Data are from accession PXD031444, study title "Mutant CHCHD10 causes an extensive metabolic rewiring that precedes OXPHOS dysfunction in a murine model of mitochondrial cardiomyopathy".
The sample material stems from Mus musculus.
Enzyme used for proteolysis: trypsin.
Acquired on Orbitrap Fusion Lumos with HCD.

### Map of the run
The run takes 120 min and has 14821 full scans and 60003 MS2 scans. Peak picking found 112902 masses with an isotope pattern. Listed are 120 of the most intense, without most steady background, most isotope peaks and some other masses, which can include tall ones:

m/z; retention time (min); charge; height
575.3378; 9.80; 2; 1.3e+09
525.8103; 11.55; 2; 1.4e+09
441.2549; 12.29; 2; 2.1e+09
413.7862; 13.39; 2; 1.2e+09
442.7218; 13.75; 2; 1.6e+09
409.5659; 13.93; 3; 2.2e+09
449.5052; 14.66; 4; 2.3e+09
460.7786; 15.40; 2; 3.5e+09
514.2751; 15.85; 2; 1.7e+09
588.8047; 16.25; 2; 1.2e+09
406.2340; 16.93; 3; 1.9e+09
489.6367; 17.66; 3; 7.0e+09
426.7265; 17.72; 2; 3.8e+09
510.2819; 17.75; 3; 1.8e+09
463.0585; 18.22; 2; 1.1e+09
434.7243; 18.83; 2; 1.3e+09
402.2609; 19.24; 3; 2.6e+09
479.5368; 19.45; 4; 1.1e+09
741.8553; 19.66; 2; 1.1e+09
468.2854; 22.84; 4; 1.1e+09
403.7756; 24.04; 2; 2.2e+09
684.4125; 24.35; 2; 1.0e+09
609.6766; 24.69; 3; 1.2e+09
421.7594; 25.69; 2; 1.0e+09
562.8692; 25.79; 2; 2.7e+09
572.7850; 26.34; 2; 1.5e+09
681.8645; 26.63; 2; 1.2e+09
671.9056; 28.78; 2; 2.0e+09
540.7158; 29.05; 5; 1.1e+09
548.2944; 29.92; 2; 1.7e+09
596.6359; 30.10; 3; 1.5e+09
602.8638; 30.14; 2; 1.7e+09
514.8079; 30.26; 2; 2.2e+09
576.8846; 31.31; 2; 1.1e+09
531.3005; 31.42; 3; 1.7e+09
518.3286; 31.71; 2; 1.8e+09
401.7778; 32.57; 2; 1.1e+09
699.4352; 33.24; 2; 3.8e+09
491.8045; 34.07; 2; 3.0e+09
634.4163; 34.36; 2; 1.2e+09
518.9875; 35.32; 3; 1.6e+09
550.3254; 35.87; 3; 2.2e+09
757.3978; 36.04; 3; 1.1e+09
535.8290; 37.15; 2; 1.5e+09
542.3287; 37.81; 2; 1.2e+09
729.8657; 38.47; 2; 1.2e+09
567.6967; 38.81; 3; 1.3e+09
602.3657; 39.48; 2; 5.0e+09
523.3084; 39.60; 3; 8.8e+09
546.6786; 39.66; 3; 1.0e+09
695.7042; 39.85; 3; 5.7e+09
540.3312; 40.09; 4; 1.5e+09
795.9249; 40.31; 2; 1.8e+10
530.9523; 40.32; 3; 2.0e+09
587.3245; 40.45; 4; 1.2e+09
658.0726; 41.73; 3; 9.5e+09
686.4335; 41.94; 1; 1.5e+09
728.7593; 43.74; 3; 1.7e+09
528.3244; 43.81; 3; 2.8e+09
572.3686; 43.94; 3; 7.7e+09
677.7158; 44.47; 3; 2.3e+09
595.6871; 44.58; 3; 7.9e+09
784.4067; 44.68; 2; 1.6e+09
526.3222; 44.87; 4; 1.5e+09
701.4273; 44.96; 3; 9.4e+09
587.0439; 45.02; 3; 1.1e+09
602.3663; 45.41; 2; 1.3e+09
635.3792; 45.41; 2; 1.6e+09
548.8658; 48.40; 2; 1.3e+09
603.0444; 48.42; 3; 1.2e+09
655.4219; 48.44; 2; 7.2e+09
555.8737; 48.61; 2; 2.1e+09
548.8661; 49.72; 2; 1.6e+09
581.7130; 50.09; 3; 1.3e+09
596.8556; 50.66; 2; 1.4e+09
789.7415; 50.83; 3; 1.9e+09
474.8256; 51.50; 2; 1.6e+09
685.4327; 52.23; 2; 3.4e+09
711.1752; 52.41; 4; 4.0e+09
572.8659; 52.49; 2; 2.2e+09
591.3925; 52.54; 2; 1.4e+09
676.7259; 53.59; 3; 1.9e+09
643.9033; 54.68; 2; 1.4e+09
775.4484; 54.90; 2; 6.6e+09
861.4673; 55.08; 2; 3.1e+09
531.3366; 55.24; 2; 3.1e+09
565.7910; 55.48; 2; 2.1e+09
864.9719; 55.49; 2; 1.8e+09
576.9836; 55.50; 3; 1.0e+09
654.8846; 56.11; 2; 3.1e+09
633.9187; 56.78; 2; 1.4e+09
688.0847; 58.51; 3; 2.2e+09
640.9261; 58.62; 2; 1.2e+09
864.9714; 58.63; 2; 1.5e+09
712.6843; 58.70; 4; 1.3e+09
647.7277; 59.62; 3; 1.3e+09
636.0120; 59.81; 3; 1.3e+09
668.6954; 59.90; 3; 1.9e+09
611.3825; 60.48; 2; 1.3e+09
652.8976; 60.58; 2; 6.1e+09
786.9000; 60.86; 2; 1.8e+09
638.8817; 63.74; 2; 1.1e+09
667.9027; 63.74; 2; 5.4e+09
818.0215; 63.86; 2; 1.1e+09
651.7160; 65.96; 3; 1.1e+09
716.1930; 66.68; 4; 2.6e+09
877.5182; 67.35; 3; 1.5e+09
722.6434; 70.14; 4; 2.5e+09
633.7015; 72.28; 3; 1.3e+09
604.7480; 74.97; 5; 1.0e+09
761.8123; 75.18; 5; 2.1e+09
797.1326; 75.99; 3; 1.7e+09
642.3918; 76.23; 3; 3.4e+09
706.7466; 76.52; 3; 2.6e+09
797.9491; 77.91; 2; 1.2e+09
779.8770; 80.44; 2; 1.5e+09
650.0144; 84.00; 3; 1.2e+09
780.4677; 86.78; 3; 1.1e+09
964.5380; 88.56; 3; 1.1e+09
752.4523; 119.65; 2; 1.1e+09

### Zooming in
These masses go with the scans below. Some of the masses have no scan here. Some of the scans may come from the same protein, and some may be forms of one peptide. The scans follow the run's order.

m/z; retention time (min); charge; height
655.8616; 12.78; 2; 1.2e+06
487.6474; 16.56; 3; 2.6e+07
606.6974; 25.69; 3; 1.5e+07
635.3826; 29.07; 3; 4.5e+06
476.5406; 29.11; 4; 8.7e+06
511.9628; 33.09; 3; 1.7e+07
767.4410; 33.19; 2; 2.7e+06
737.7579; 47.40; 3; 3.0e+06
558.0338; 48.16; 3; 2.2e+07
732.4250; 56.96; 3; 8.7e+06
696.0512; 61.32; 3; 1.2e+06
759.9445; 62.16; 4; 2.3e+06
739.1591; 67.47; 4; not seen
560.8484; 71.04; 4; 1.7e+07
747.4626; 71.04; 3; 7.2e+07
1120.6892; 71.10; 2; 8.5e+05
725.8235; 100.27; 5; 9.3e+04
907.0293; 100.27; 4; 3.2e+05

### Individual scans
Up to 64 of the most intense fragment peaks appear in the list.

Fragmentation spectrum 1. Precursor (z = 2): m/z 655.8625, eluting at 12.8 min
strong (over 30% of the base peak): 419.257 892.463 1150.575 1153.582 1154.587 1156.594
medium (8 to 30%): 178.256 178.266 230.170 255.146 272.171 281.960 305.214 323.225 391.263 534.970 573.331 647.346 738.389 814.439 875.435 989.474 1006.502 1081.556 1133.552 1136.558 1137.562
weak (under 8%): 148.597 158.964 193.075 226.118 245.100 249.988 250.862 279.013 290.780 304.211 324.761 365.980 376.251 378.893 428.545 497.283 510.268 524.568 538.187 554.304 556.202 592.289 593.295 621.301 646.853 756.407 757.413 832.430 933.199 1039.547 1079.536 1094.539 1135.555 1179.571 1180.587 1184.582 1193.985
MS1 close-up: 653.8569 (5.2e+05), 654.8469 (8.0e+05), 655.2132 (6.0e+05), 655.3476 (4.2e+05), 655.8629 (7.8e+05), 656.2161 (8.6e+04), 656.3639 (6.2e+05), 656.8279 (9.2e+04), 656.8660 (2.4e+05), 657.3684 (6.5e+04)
Annotated peaks: y2 272.171, y4 497.283, y5 554.304, y7 738.389, y9 892.463, b1 419.257, b3 573.331, b5 757.413, b6 814.439, b8 1039.547, y2-NH3 255.146, y9-NH3 875.435, a1 391.263, p-H2O^2 646.853, p-NH3^2 647.346, cleaved tag 305.214
Putative peptide: [TMTpro]-NPGPSGPQPR
Conf.: 0.99
Other candidates: nothing close
Source protein: Syntaxin-12 (Stx12, Q9ER00)

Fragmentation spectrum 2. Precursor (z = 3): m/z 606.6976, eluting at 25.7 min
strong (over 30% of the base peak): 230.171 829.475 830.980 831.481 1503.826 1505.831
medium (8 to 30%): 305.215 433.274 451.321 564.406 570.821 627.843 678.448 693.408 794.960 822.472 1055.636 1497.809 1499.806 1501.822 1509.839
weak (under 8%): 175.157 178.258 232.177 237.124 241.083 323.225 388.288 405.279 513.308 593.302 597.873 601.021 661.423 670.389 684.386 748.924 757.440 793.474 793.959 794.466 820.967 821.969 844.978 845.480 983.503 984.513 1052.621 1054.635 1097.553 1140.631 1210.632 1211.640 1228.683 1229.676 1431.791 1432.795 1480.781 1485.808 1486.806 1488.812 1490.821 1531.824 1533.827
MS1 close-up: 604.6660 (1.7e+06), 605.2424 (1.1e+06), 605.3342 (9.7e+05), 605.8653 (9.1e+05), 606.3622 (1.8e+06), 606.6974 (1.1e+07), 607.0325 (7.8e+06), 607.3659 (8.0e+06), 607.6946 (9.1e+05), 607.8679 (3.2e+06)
Annotated peaks: y1 451.321, y2 564.406, y3 678.448, y4 793.474, y6^2 693.408, b1 433.274, b2 593.302, b3^2 513.308, b4 1140.631, b4^2 570.821, b5^2 627.843, b6^2 684.386, y3-NH3 661.423, a1 405.279, p-NH3^3 601.021, cleaved tag 305.215
Putative peptide: [TMTpro]-QC[Carbamidomethyl]K[TMTpro]DNLK[TMTpro]
Conf.: 0.99
Other candidates: nothing close
Source protein: Sarcolemmal membrane-associated protein (Slmap, Q3URD3)

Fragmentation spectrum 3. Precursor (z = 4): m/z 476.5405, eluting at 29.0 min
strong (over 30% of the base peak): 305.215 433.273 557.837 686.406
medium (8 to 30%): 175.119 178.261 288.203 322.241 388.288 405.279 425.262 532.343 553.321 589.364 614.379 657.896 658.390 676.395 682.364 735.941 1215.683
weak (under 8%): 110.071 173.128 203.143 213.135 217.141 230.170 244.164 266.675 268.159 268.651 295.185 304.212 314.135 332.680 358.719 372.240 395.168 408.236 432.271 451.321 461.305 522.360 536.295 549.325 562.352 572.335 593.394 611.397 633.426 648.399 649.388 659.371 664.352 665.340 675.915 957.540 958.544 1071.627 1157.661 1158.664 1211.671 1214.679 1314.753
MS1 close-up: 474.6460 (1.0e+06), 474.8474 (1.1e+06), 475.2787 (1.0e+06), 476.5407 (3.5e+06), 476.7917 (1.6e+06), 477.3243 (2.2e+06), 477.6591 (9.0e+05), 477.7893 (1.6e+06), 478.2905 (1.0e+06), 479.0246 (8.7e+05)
Annotated peaks: y1 175.119, y2 288.203, y3 425.262, y3^2 213.135, y4 553.321, y5 682.364, y6^2 557.837, y7^2 614.379, y8^2 657.896, y9^2 686.406, y10^2 735.941, b1 433.273, b2 532.343, b3 589.364, b4 676.395, b6^2 611.397, b7^2 675.915, y3-NH3 408.236, y4-NH3 536.295, y4-NH3^2 268.651, y5-H2O 664.352, y5-NH3 665.340, y5-H2O^2 332.680, y6-NH3^2 549.325, y8-NH3^2 649.388, b3-NH3 572.335, b4-H2O 658.390, b4-NH3 659.371, a1 405.279, a4 648.399, int(EQH) 395.168, int(K[TMTpro]E) 562.352, int(SLK[TMTpro]) 633.426, immonium H 110.071, cleaved tag 305.215
Putative peptide: [TMTpro]-QVGSLK[TMTpro]EQHLR
Conf.: 0.99
Other candidates: nothing close
Source protein: Sarcolemmal membrane-associated protein (Slmap, Q3URD3)

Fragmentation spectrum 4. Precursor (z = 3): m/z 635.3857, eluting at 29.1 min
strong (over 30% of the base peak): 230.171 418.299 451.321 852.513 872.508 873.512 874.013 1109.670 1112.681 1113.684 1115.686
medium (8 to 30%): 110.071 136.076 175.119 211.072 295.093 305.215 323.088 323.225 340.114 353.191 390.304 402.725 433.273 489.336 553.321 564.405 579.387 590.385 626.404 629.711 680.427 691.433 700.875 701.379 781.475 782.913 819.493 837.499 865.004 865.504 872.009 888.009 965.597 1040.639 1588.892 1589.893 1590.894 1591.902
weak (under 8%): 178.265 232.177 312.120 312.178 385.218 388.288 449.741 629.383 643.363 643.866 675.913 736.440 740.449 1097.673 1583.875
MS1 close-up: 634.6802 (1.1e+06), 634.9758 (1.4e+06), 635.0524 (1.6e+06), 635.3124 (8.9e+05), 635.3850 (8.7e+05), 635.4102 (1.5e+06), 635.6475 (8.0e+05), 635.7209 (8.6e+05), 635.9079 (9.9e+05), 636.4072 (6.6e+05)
Annotated peaks: y1 175.119, y4 553.321, b1 433.273, b7^2 675.913, immonium H 110.071, cleaved tag 305.215
Putative peptide: [TMTpro]-QVGSLK[TMTpro]EQHLR via the M+1 peak
Conf.: 0.35
Other candidates: nothing close
Source protein: Sarcolemmal membrane-associated protein (Slmap, Q3URD3), if the peptide is right

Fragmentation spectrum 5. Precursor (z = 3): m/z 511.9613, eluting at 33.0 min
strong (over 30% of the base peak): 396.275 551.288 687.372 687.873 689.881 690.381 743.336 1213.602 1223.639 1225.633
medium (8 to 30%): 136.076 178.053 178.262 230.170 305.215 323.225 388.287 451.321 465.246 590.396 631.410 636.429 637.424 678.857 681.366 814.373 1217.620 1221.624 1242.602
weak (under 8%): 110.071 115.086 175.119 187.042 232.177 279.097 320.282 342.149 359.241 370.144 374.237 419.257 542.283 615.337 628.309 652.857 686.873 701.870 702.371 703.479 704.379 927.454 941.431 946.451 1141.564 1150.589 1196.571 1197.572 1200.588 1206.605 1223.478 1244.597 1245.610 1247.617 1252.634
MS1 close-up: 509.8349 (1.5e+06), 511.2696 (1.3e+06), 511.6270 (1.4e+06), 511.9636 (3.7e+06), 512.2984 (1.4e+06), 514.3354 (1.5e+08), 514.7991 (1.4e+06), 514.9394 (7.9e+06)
Annotated peaks: y1 451.321, y4^2 396.275, b1 465.246, b2 628.309, b3 743.336, b4 814.373, b5 927.454, b6^2 542.283, y2-NH3 590.396, y3-NH3 703.479, immonium Y 136.076, cleaved tag 305.215
Putative peptide: [TMTpro]-C[Carbamidomethyl]YDALRK[TMTpro]
Conf.: 0.99
Other candidates: nothing close
Source protein: 2-oxoisovalerate dehydrogenase subunit beta, mitochondrial (Bckdhb, Q6P3A8)

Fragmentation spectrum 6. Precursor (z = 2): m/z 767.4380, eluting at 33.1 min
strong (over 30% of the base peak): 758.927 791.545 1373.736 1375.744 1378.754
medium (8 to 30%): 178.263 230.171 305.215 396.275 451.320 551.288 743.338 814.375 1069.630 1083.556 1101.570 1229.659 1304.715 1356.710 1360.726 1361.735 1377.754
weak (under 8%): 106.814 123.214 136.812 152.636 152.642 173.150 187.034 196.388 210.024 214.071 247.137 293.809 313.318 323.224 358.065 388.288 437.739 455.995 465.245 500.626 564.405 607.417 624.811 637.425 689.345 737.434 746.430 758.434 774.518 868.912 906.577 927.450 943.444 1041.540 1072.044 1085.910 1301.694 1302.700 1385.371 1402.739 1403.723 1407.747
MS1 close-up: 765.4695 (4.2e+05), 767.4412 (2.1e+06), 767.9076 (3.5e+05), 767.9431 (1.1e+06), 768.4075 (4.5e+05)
The same neutral mass as scan 5, in a different charge state and at about the same time. Recurring here: scan 5's b1, b3, b4, b5, y1 and y4^2.
Annotated peaks: y1 451.320, y2 607.417, y4 791.545, y4^2 396.275, y5 906.577, y6 1069.630, b1 465.245, b3 743.338, b4 814.375, b5 927.450, b6 1083.556, y4-NH3 774.518, p-H2O^2 758.434, p-NH3^2 758.927, cleaved tag 305.215
Putative peptide: [TMTpro]-C[Carbamidomethyl]YDALRK[TMTpro]
Conf.: 0.99
Other candidates: nothing close
Source protein: 2-oxoisovalerate dehydrogenase subunit beta, mitochondrial (Bckdhb, Q6P3A8)

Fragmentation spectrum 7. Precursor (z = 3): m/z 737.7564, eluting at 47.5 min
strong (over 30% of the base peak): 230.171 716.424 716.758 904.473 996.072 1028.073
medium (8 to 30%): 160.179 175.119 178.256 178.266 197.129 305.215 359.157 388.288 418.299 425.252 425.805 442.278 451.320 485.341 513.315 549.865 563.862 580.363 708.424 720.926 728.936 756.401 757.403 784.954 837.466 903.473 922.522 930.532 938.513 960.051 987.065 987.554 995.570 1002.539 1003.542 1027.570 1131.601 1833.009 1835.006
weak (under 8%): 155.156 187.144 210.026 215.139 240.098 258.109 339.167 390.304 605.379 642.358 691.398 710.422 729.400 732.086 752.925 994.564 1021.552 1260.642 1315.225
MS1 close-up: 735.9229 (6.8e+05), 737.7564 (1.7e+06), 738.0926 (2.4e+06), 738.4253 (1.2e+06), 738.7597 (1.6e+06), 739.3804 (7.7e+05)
Annotated peaks: y1 451.320, y2 580.363, y3 708.424, y4 837.466, y5 938.513, b1 418.299, b2^2 425.805, b4^2 563.862, y3-NH3 691.398, y6-CH4SO 1021.552, a1 390.304, p-CH4SO^3 716.424, p-NH3^3 732.086, cleaved tag 305.215, p-CH4SO^3 isotope 716.758
Putative peptide: [TMTpro]-LK[TMTpro]FEM[Oxidation]TEQEK[TMTpro]
Conf.: 0.90
Other candidates: nothing close
Source protein: Sarcolemmal membrane-associated protein (Slmap, Q3URD3)

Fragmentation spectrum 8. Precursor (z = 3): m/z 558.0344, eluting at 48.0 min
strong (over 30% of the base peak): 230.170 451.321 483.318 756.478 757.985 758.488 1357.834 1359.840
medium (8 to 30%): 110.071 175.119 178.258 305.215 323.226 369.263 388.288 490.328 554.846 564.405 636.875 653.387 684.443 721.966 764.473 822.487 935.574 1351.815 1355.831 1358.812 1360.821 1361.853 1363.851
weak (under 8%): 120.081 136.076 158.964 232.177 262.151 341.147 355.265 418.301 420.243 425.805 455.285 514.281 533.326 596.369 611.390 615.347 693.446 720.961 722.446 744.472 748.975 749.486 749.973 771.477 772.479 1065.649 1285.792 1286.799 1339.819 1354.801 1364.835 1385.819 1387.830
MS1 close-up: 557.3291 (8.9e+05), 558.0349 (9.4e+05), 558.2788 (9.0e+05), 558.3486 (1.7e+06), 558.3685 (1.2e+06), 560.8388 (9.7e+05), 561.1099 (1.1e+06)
Annotated peaks: none
Putative peptide: unknown

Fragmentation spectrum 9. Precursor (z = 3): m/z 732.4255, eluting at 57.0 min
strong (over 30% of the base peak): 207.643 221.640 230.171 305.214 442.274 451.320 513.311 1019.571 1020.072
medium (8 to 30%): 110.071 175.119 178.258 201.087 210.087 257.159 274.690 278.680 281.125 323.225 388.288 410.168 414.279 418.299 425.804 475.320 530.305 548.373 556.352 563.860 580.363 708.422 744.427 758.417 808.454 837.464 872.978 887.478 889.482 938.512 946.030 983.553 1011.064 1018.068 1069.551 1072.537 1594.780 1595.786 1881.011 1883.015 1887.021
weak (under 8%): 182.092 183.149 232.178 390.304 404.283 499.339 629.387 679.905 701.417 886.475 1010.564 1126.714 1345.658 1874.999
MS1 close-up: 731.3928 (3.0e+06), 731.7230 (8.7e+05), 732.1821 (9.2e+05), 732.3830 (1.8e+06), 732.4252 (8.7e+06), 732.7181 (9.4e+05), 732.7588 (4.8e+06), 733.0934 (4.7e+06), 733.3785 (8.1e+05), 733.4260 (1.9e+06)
Against scan 7, the neutral mass is about 15.99 Da lighter. Recurring here: that scan's b1, b2^2, b4^2, y1, y2, y3, y4 and y5.
Annotated peaks: y1 451.320, y2 580.363, y3 708.422, y4 837.464, y5 938.512, y6 1069.551, y8 1345.658, y9^2 889.482, b1 418.299, b2^2 425.804, b3^2 499.339, b4 1126.714, b4^2 563.860, b6^2 679.905, b7^2 744.427, b8^2 808.454, b9^2 872.978, a1 390.304, cleaved tag 305.214
Putative peptide: [TMTpro]-LK[TMTpro]FEMTEQEK[TMTpro]
Conf.: 0.99
Other candidates: nothing close
Source protein: Sarcolemmal membrane-associated protein (Slmap, Q3URD3)

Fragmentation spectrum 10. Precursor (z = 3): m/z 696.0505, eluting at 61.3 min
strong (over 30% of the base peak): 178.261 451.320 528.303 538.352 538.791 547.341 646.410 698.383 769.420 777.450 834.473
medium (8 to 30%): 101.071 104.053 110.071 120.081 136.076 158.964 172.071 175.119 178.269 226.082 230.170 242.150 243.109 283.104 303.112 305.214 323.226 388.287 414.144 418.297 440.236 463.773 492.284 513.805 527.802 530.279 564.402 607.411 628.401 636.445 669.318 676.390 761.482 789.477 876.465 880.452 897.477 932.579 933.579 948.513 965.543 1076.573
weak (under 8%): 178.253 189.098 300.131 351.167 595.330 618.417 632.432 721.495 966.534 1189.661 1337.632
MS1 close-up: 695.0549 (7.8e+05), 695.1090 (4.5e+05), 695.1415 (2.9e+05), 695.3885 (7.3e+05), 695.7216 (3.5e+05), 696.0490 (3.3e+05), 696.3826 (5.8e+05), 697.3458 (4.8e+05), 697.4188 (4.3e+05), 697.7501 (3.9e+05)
Annotated peaks: y1 451.320, y2 538.352, y3 698.383, y4 769.420, y5 897.477, b1 418.297, b2 547.341, b3 646.410, b4 777.450, b5 834.473, b6 948.513, b7 1076.573, b8 1189.661, y5-NH3 880.452, y5-H2O^2 440.236, b3-H2O 628.401, a3 618.417, int(GN) 172.071, int(QL) 242.150, int(NQ) 243.109, int(GNQ) 300.131, int(MGN) 303.112, immonium Q 101.071, immonium M 104.053, cleaved tag 305.214
Putative peptide: [TMTpro]-LEVMGNQLQAC[Carbamidomethyl]SK[TMTpro]
Conf.: 0.99
Other candidates: nothing close
Source protein: Sarcolemmal membrane-associated protein (Slmap, Q3URD3)

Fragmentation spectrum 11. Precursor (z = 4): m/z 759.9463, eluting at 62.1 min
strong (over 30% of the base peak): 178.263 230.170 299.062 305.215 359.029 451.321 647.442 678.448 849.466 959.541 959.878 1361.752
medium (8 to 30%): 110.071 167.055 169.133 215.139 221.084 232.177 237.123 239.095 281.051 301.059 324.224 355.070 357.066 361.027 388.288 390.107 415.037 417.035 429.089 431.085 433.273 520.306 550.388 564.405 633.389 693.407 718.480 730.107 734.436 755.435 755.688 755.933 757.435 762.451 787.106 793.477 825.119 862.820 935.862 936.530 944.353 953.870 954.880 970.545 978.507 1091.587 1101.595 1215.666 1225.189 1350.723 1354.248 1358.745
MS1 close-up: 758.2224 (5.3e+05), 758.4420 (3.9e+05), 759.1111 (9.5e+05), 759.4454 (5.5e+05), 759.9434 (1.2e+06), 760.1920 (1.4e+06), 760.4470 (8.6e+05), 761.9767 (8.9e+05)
Compared with scan 2, the neutral mass is about 1218.69 Da heavier. Shared peaks include scan 2's b1, y1, y2, y3, y4 and y6^2.
Annotated peaks: y1 451.321, y2 564.405, y3 678.448, y4 793.477, y6^2 693.407, y7^2 757.435, y10^3 730.107, b1 433.273, b2 520.306, b3 633.389, b4 734.436, b5 849.466, b6 978.507, b7 1091.587, b8^2 762.451, b12^3 787.106, b13^3 825.119, b14^3 862.820, p-H2O^4 755.435, p-NH3^4 755.688, cleaved tag 305.215, p-NH3^4 isotope 755.933
Putative peptide: [TMTpro]-QSITDELK[TMTpro]QC[Carbamidomethyl]K[TMTpro]DNLK[TMTpro]
Conf.: 0.99
Other candidates: nothing close
Source protein: Sarcolemmal membrane-associated protein (Slmap, Q3URD3)

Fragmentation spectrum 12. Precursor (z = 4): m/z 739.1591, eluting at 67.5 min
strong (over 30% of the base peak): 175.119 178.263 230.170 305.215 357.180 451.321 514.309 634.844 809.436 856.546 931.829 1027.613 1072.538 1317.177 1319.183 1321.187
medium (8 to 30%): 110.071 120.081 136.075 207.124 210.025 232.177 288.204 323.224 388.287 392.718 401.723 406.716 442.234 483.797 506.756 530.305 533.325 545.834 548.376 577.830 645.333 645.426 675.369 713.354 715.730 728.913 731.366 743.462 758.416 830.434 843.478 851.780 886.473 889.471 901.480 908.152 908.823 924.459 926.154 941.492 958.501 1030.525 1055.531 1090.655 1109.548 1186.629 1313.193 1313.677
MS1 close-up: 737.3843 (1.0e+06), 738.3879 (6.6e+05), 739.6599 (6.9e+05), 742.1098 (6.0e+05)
Annotated peaks: y1 175.119, y2 288.204, y6 809.436, y7 924.459, b5^2 634.844, immonium Y 136.075, cleaved tag 305.215
Putative peptide: [TMTpro]-WK[TMTpro]DDDISQK[TMTpro]DMYNIIR via the M+1 peak
Conf.: 0.85
Other candidates: nothing close
Source protein: Holocytochrome c-type synthase (Hccs, P53702)

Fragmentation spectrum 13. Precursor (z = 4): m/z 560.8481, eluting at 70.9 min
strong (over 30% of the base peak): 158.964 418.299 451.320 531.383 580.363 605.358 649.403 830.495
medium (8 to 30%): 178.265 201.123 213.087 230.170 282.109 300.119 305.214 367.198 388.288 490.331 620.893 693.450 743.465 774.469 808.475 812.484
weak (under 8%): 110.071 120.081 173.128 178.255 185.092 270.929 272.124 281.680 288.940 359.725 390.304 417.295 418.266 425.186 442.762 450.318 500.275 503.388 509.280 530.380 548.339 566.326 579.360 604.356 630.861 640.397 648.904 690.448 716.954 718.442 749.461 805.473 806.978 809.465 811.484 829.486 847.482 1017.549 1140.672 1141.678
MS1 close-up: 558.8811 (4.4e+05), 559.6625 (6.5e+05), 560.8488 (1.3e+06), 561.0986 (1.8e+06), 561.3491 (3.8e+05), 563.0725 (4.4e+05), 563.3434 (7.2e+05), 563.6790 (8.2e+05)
Annotated peaks: y1 451.320, y2 580.363, y3 693.450, y4 808.475, y5^2 620.893, y6^2 649.403, y8^2 749.461, y9^2 806.978, b1 418.299, b2 531.383, b4 743.465, b5 830.495, b8^2 716.954, b9^2 774.469, y2-H2O^2 281.680, y6-H2O^2 640.397, b5-H2O 812.484, a1 390.304, a2 503.388, int(SI-CO) 173.128, int(PD-CO) 185.092, int(SI) 201.123, int(PD) 213.087, int(PDS-H2O) 282.109, int(PDS) 300.119, int(GK[TMTpro]) 490.331, int(K[TMTpro]D) 548.339, int(GK[TMTpro]D) 605.358, int(SIGK[TMTpro]) 690.448, int(IGK[TMTpro]D) 718.442, cleaved tag 305.214
Putative peptide: [TMTpro]-LIPDSIGK[TMTpro]DIEK[TMTpro]
Conf.: 0.99
Other candidates: nothing close
Source protein: Small ribosomal subunit protein eS1 (Rps3a, P97351)

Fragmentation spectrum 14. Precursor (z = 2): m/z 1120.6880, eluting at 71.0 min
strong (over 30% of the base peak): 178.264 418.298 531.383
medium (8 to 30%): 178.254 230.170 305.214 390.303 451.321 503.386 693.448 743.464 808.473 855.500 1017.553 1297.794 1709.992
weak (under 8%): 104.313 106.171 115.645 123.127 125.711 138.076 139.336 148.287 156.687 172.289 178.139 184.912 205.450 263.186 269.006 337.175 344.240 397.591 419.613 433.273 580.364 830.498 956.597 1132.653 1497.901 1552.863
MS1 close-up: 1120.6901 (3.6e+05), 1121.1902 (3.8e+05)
The same neutral mass as scan 13, in a different charge state and at about the same time. Recurring here: scan 13's b1, b2, b4, b5, y1, y2, y3 and y4.
Annotated peaks: y1 451.321, y2 580.364, y3 693.448, y4 808.473, y6 1297.794, y8 1497.901, y10 1709.992, y10^2 855.500, b1 418.298, b2 531.383, b4 743.464, b5 830.498, a1 390.303, a2 503.386, cleaved tag 305.214
Putative peptide: [TMTpro]-LIPDSIGK[TMTpro]DIEK[TMTpro]
Conf.: 0.99
Other candidates: nothing close
Source protein: Small ribosomal subunit protein eS1 (Rps3a, P97351)

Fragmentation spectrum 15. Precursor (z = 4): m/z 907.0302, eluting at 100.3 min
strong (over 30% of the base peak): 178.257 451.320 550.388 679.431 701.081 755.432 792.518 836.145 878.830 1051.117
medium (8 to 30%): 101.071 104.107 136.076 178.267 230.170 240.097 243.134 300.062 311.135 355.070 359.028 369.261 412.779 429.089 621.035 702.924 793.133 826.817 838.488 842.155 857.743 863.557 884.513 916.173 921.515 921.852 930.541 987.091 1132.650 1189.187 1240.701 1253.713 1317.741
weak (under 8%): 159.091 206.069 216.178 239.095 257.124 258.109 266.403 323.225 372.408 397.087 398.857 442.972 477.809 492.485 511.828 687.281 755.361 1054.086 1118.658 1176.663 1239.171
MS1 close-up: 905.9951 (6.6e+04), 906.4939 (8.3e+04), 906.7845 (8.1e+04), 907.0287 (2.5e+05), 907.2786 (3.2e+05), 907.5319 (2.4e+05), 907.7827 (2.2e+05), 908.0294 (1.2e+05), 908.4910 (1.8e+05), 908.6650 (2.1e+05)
Annotated peaks: y1 451.320, y2 550.388, y3 679.431, y4 792.518, y5 863.557, b1^2 369.261, b2^2 412.779, b4^2 511.828, b8^2 702.924, b10^2 838.488, b12^2 930.541, b13^2 987.091, b14^2 1051.117, b14^3 701.081, b15^2 1132.650, b15^3 755.432, b16^2 1189.187, b16^3 793.133, b17^2 1253.713, b17^3 836.145, b18^2 1317.741, b18^3 878.830, b19^3 921.515, int(EQ-H2O) 240.097, int(LE) 243.134, int(QQ) 257.124, int(EQ) 258.109, immonium Q 101.071, immonium Y 136.076, b19^3 isotope 921.852
Putative peptide: [TMTpro]-K[TMTpro]SPTGPLDRDALLQYLEQQALEVK[TMTpro]
Conf.: 0.99
Other candidates: nothing close
Source protein: Tropomodulin-4 (Tmod4, Q9JLH8)

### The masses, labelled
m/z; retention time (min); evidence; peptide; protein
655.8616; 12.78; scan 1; [TMTpro]-NPGPSGPQPR; Stx12
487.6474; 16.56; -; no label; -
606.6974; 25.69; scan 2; [TMTpro]-QC[Carbamidomethyl]K[TMTpro]DNLK[TMTpro]; Slmap
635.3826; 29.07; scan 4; [TMTpro]-QVGSLK[TMTpro]EQHLR via the M+1 peak (only a guess); Slmap, if the peptide is right
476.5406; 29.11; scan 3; [TMTpro]-QVGSLK[TMTpro]EQHLR; Slmap
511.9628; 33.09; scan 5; [TMTpro]-C[Carbamidomethyl]YDALRK[TMTpro]; Bckdhb
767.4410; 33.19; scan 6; [TMTpro]-C[Carbamidomethyl]YDALRK[TMTpro]; Bckdhb
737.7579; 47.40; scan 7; [TMTpro]-LK[TMTpro]FEM[Oxidation]TEQEK[TMTpro]; Slmap
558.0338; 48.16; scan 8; no label; -
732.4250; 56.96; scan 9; [TMTpro]-LK[TMTpro]FEMTEQEK[TMTpro]; Slmap
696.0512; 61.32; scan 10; [TMTpro]-LEVMGNQLQAC[Carbamidomethyl]SK[TMTpro]; Slmap
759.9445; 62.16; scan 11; [TMTpro]-QSITDELK[TMTpro]QC[Carbamidomethyl]K[TMTpro]DNLK[TMTpro]; Slmap
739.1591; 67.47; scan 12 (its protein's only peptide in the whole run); [TMTpro]-WK[TMTpro]DDDISQK[TMTpro]DMYNIIR via the M+1 peak; Hccs (rests on one peptide)
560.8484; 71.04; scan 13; [TMTpro]-LIPDSIGK[TMTpro]DIEK[TMTpro]; Rps3a
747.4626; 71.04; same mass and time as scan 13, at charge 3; [TMTpro]-LIPDSIGK[TMTpro]DIEK[TMTpro]; Rps3a
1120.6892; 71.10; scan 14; [TMTpro]-LIPDSIGK[TMTpro]DIEK[TMTpro]; Rps3a
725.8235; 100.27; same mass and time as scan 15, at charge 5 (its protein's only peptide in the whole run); [TMTpro]-K[TMTpro]SPTGPLDRDALLQYLEQQALEVK[TMTpro]; Tmod4 (rests on one peptide)
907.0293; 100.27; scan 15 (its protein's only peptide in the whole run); [TMTpro]-K[TMTpro]SPTGPLDRDALLQYLEQQALEVK[TMTpro]; Tmod4 (rests on one peptide)

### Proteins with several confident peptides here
- Scans 2, 3, 7, 9, 10 and 11: 5 peptides of Sarcolemmal membrane-associated protein (Slmap, Q3URD3). These scans cover residues 217-229, 738-748 and 783-807 of its 845 residues. Scan 4 may belong here too.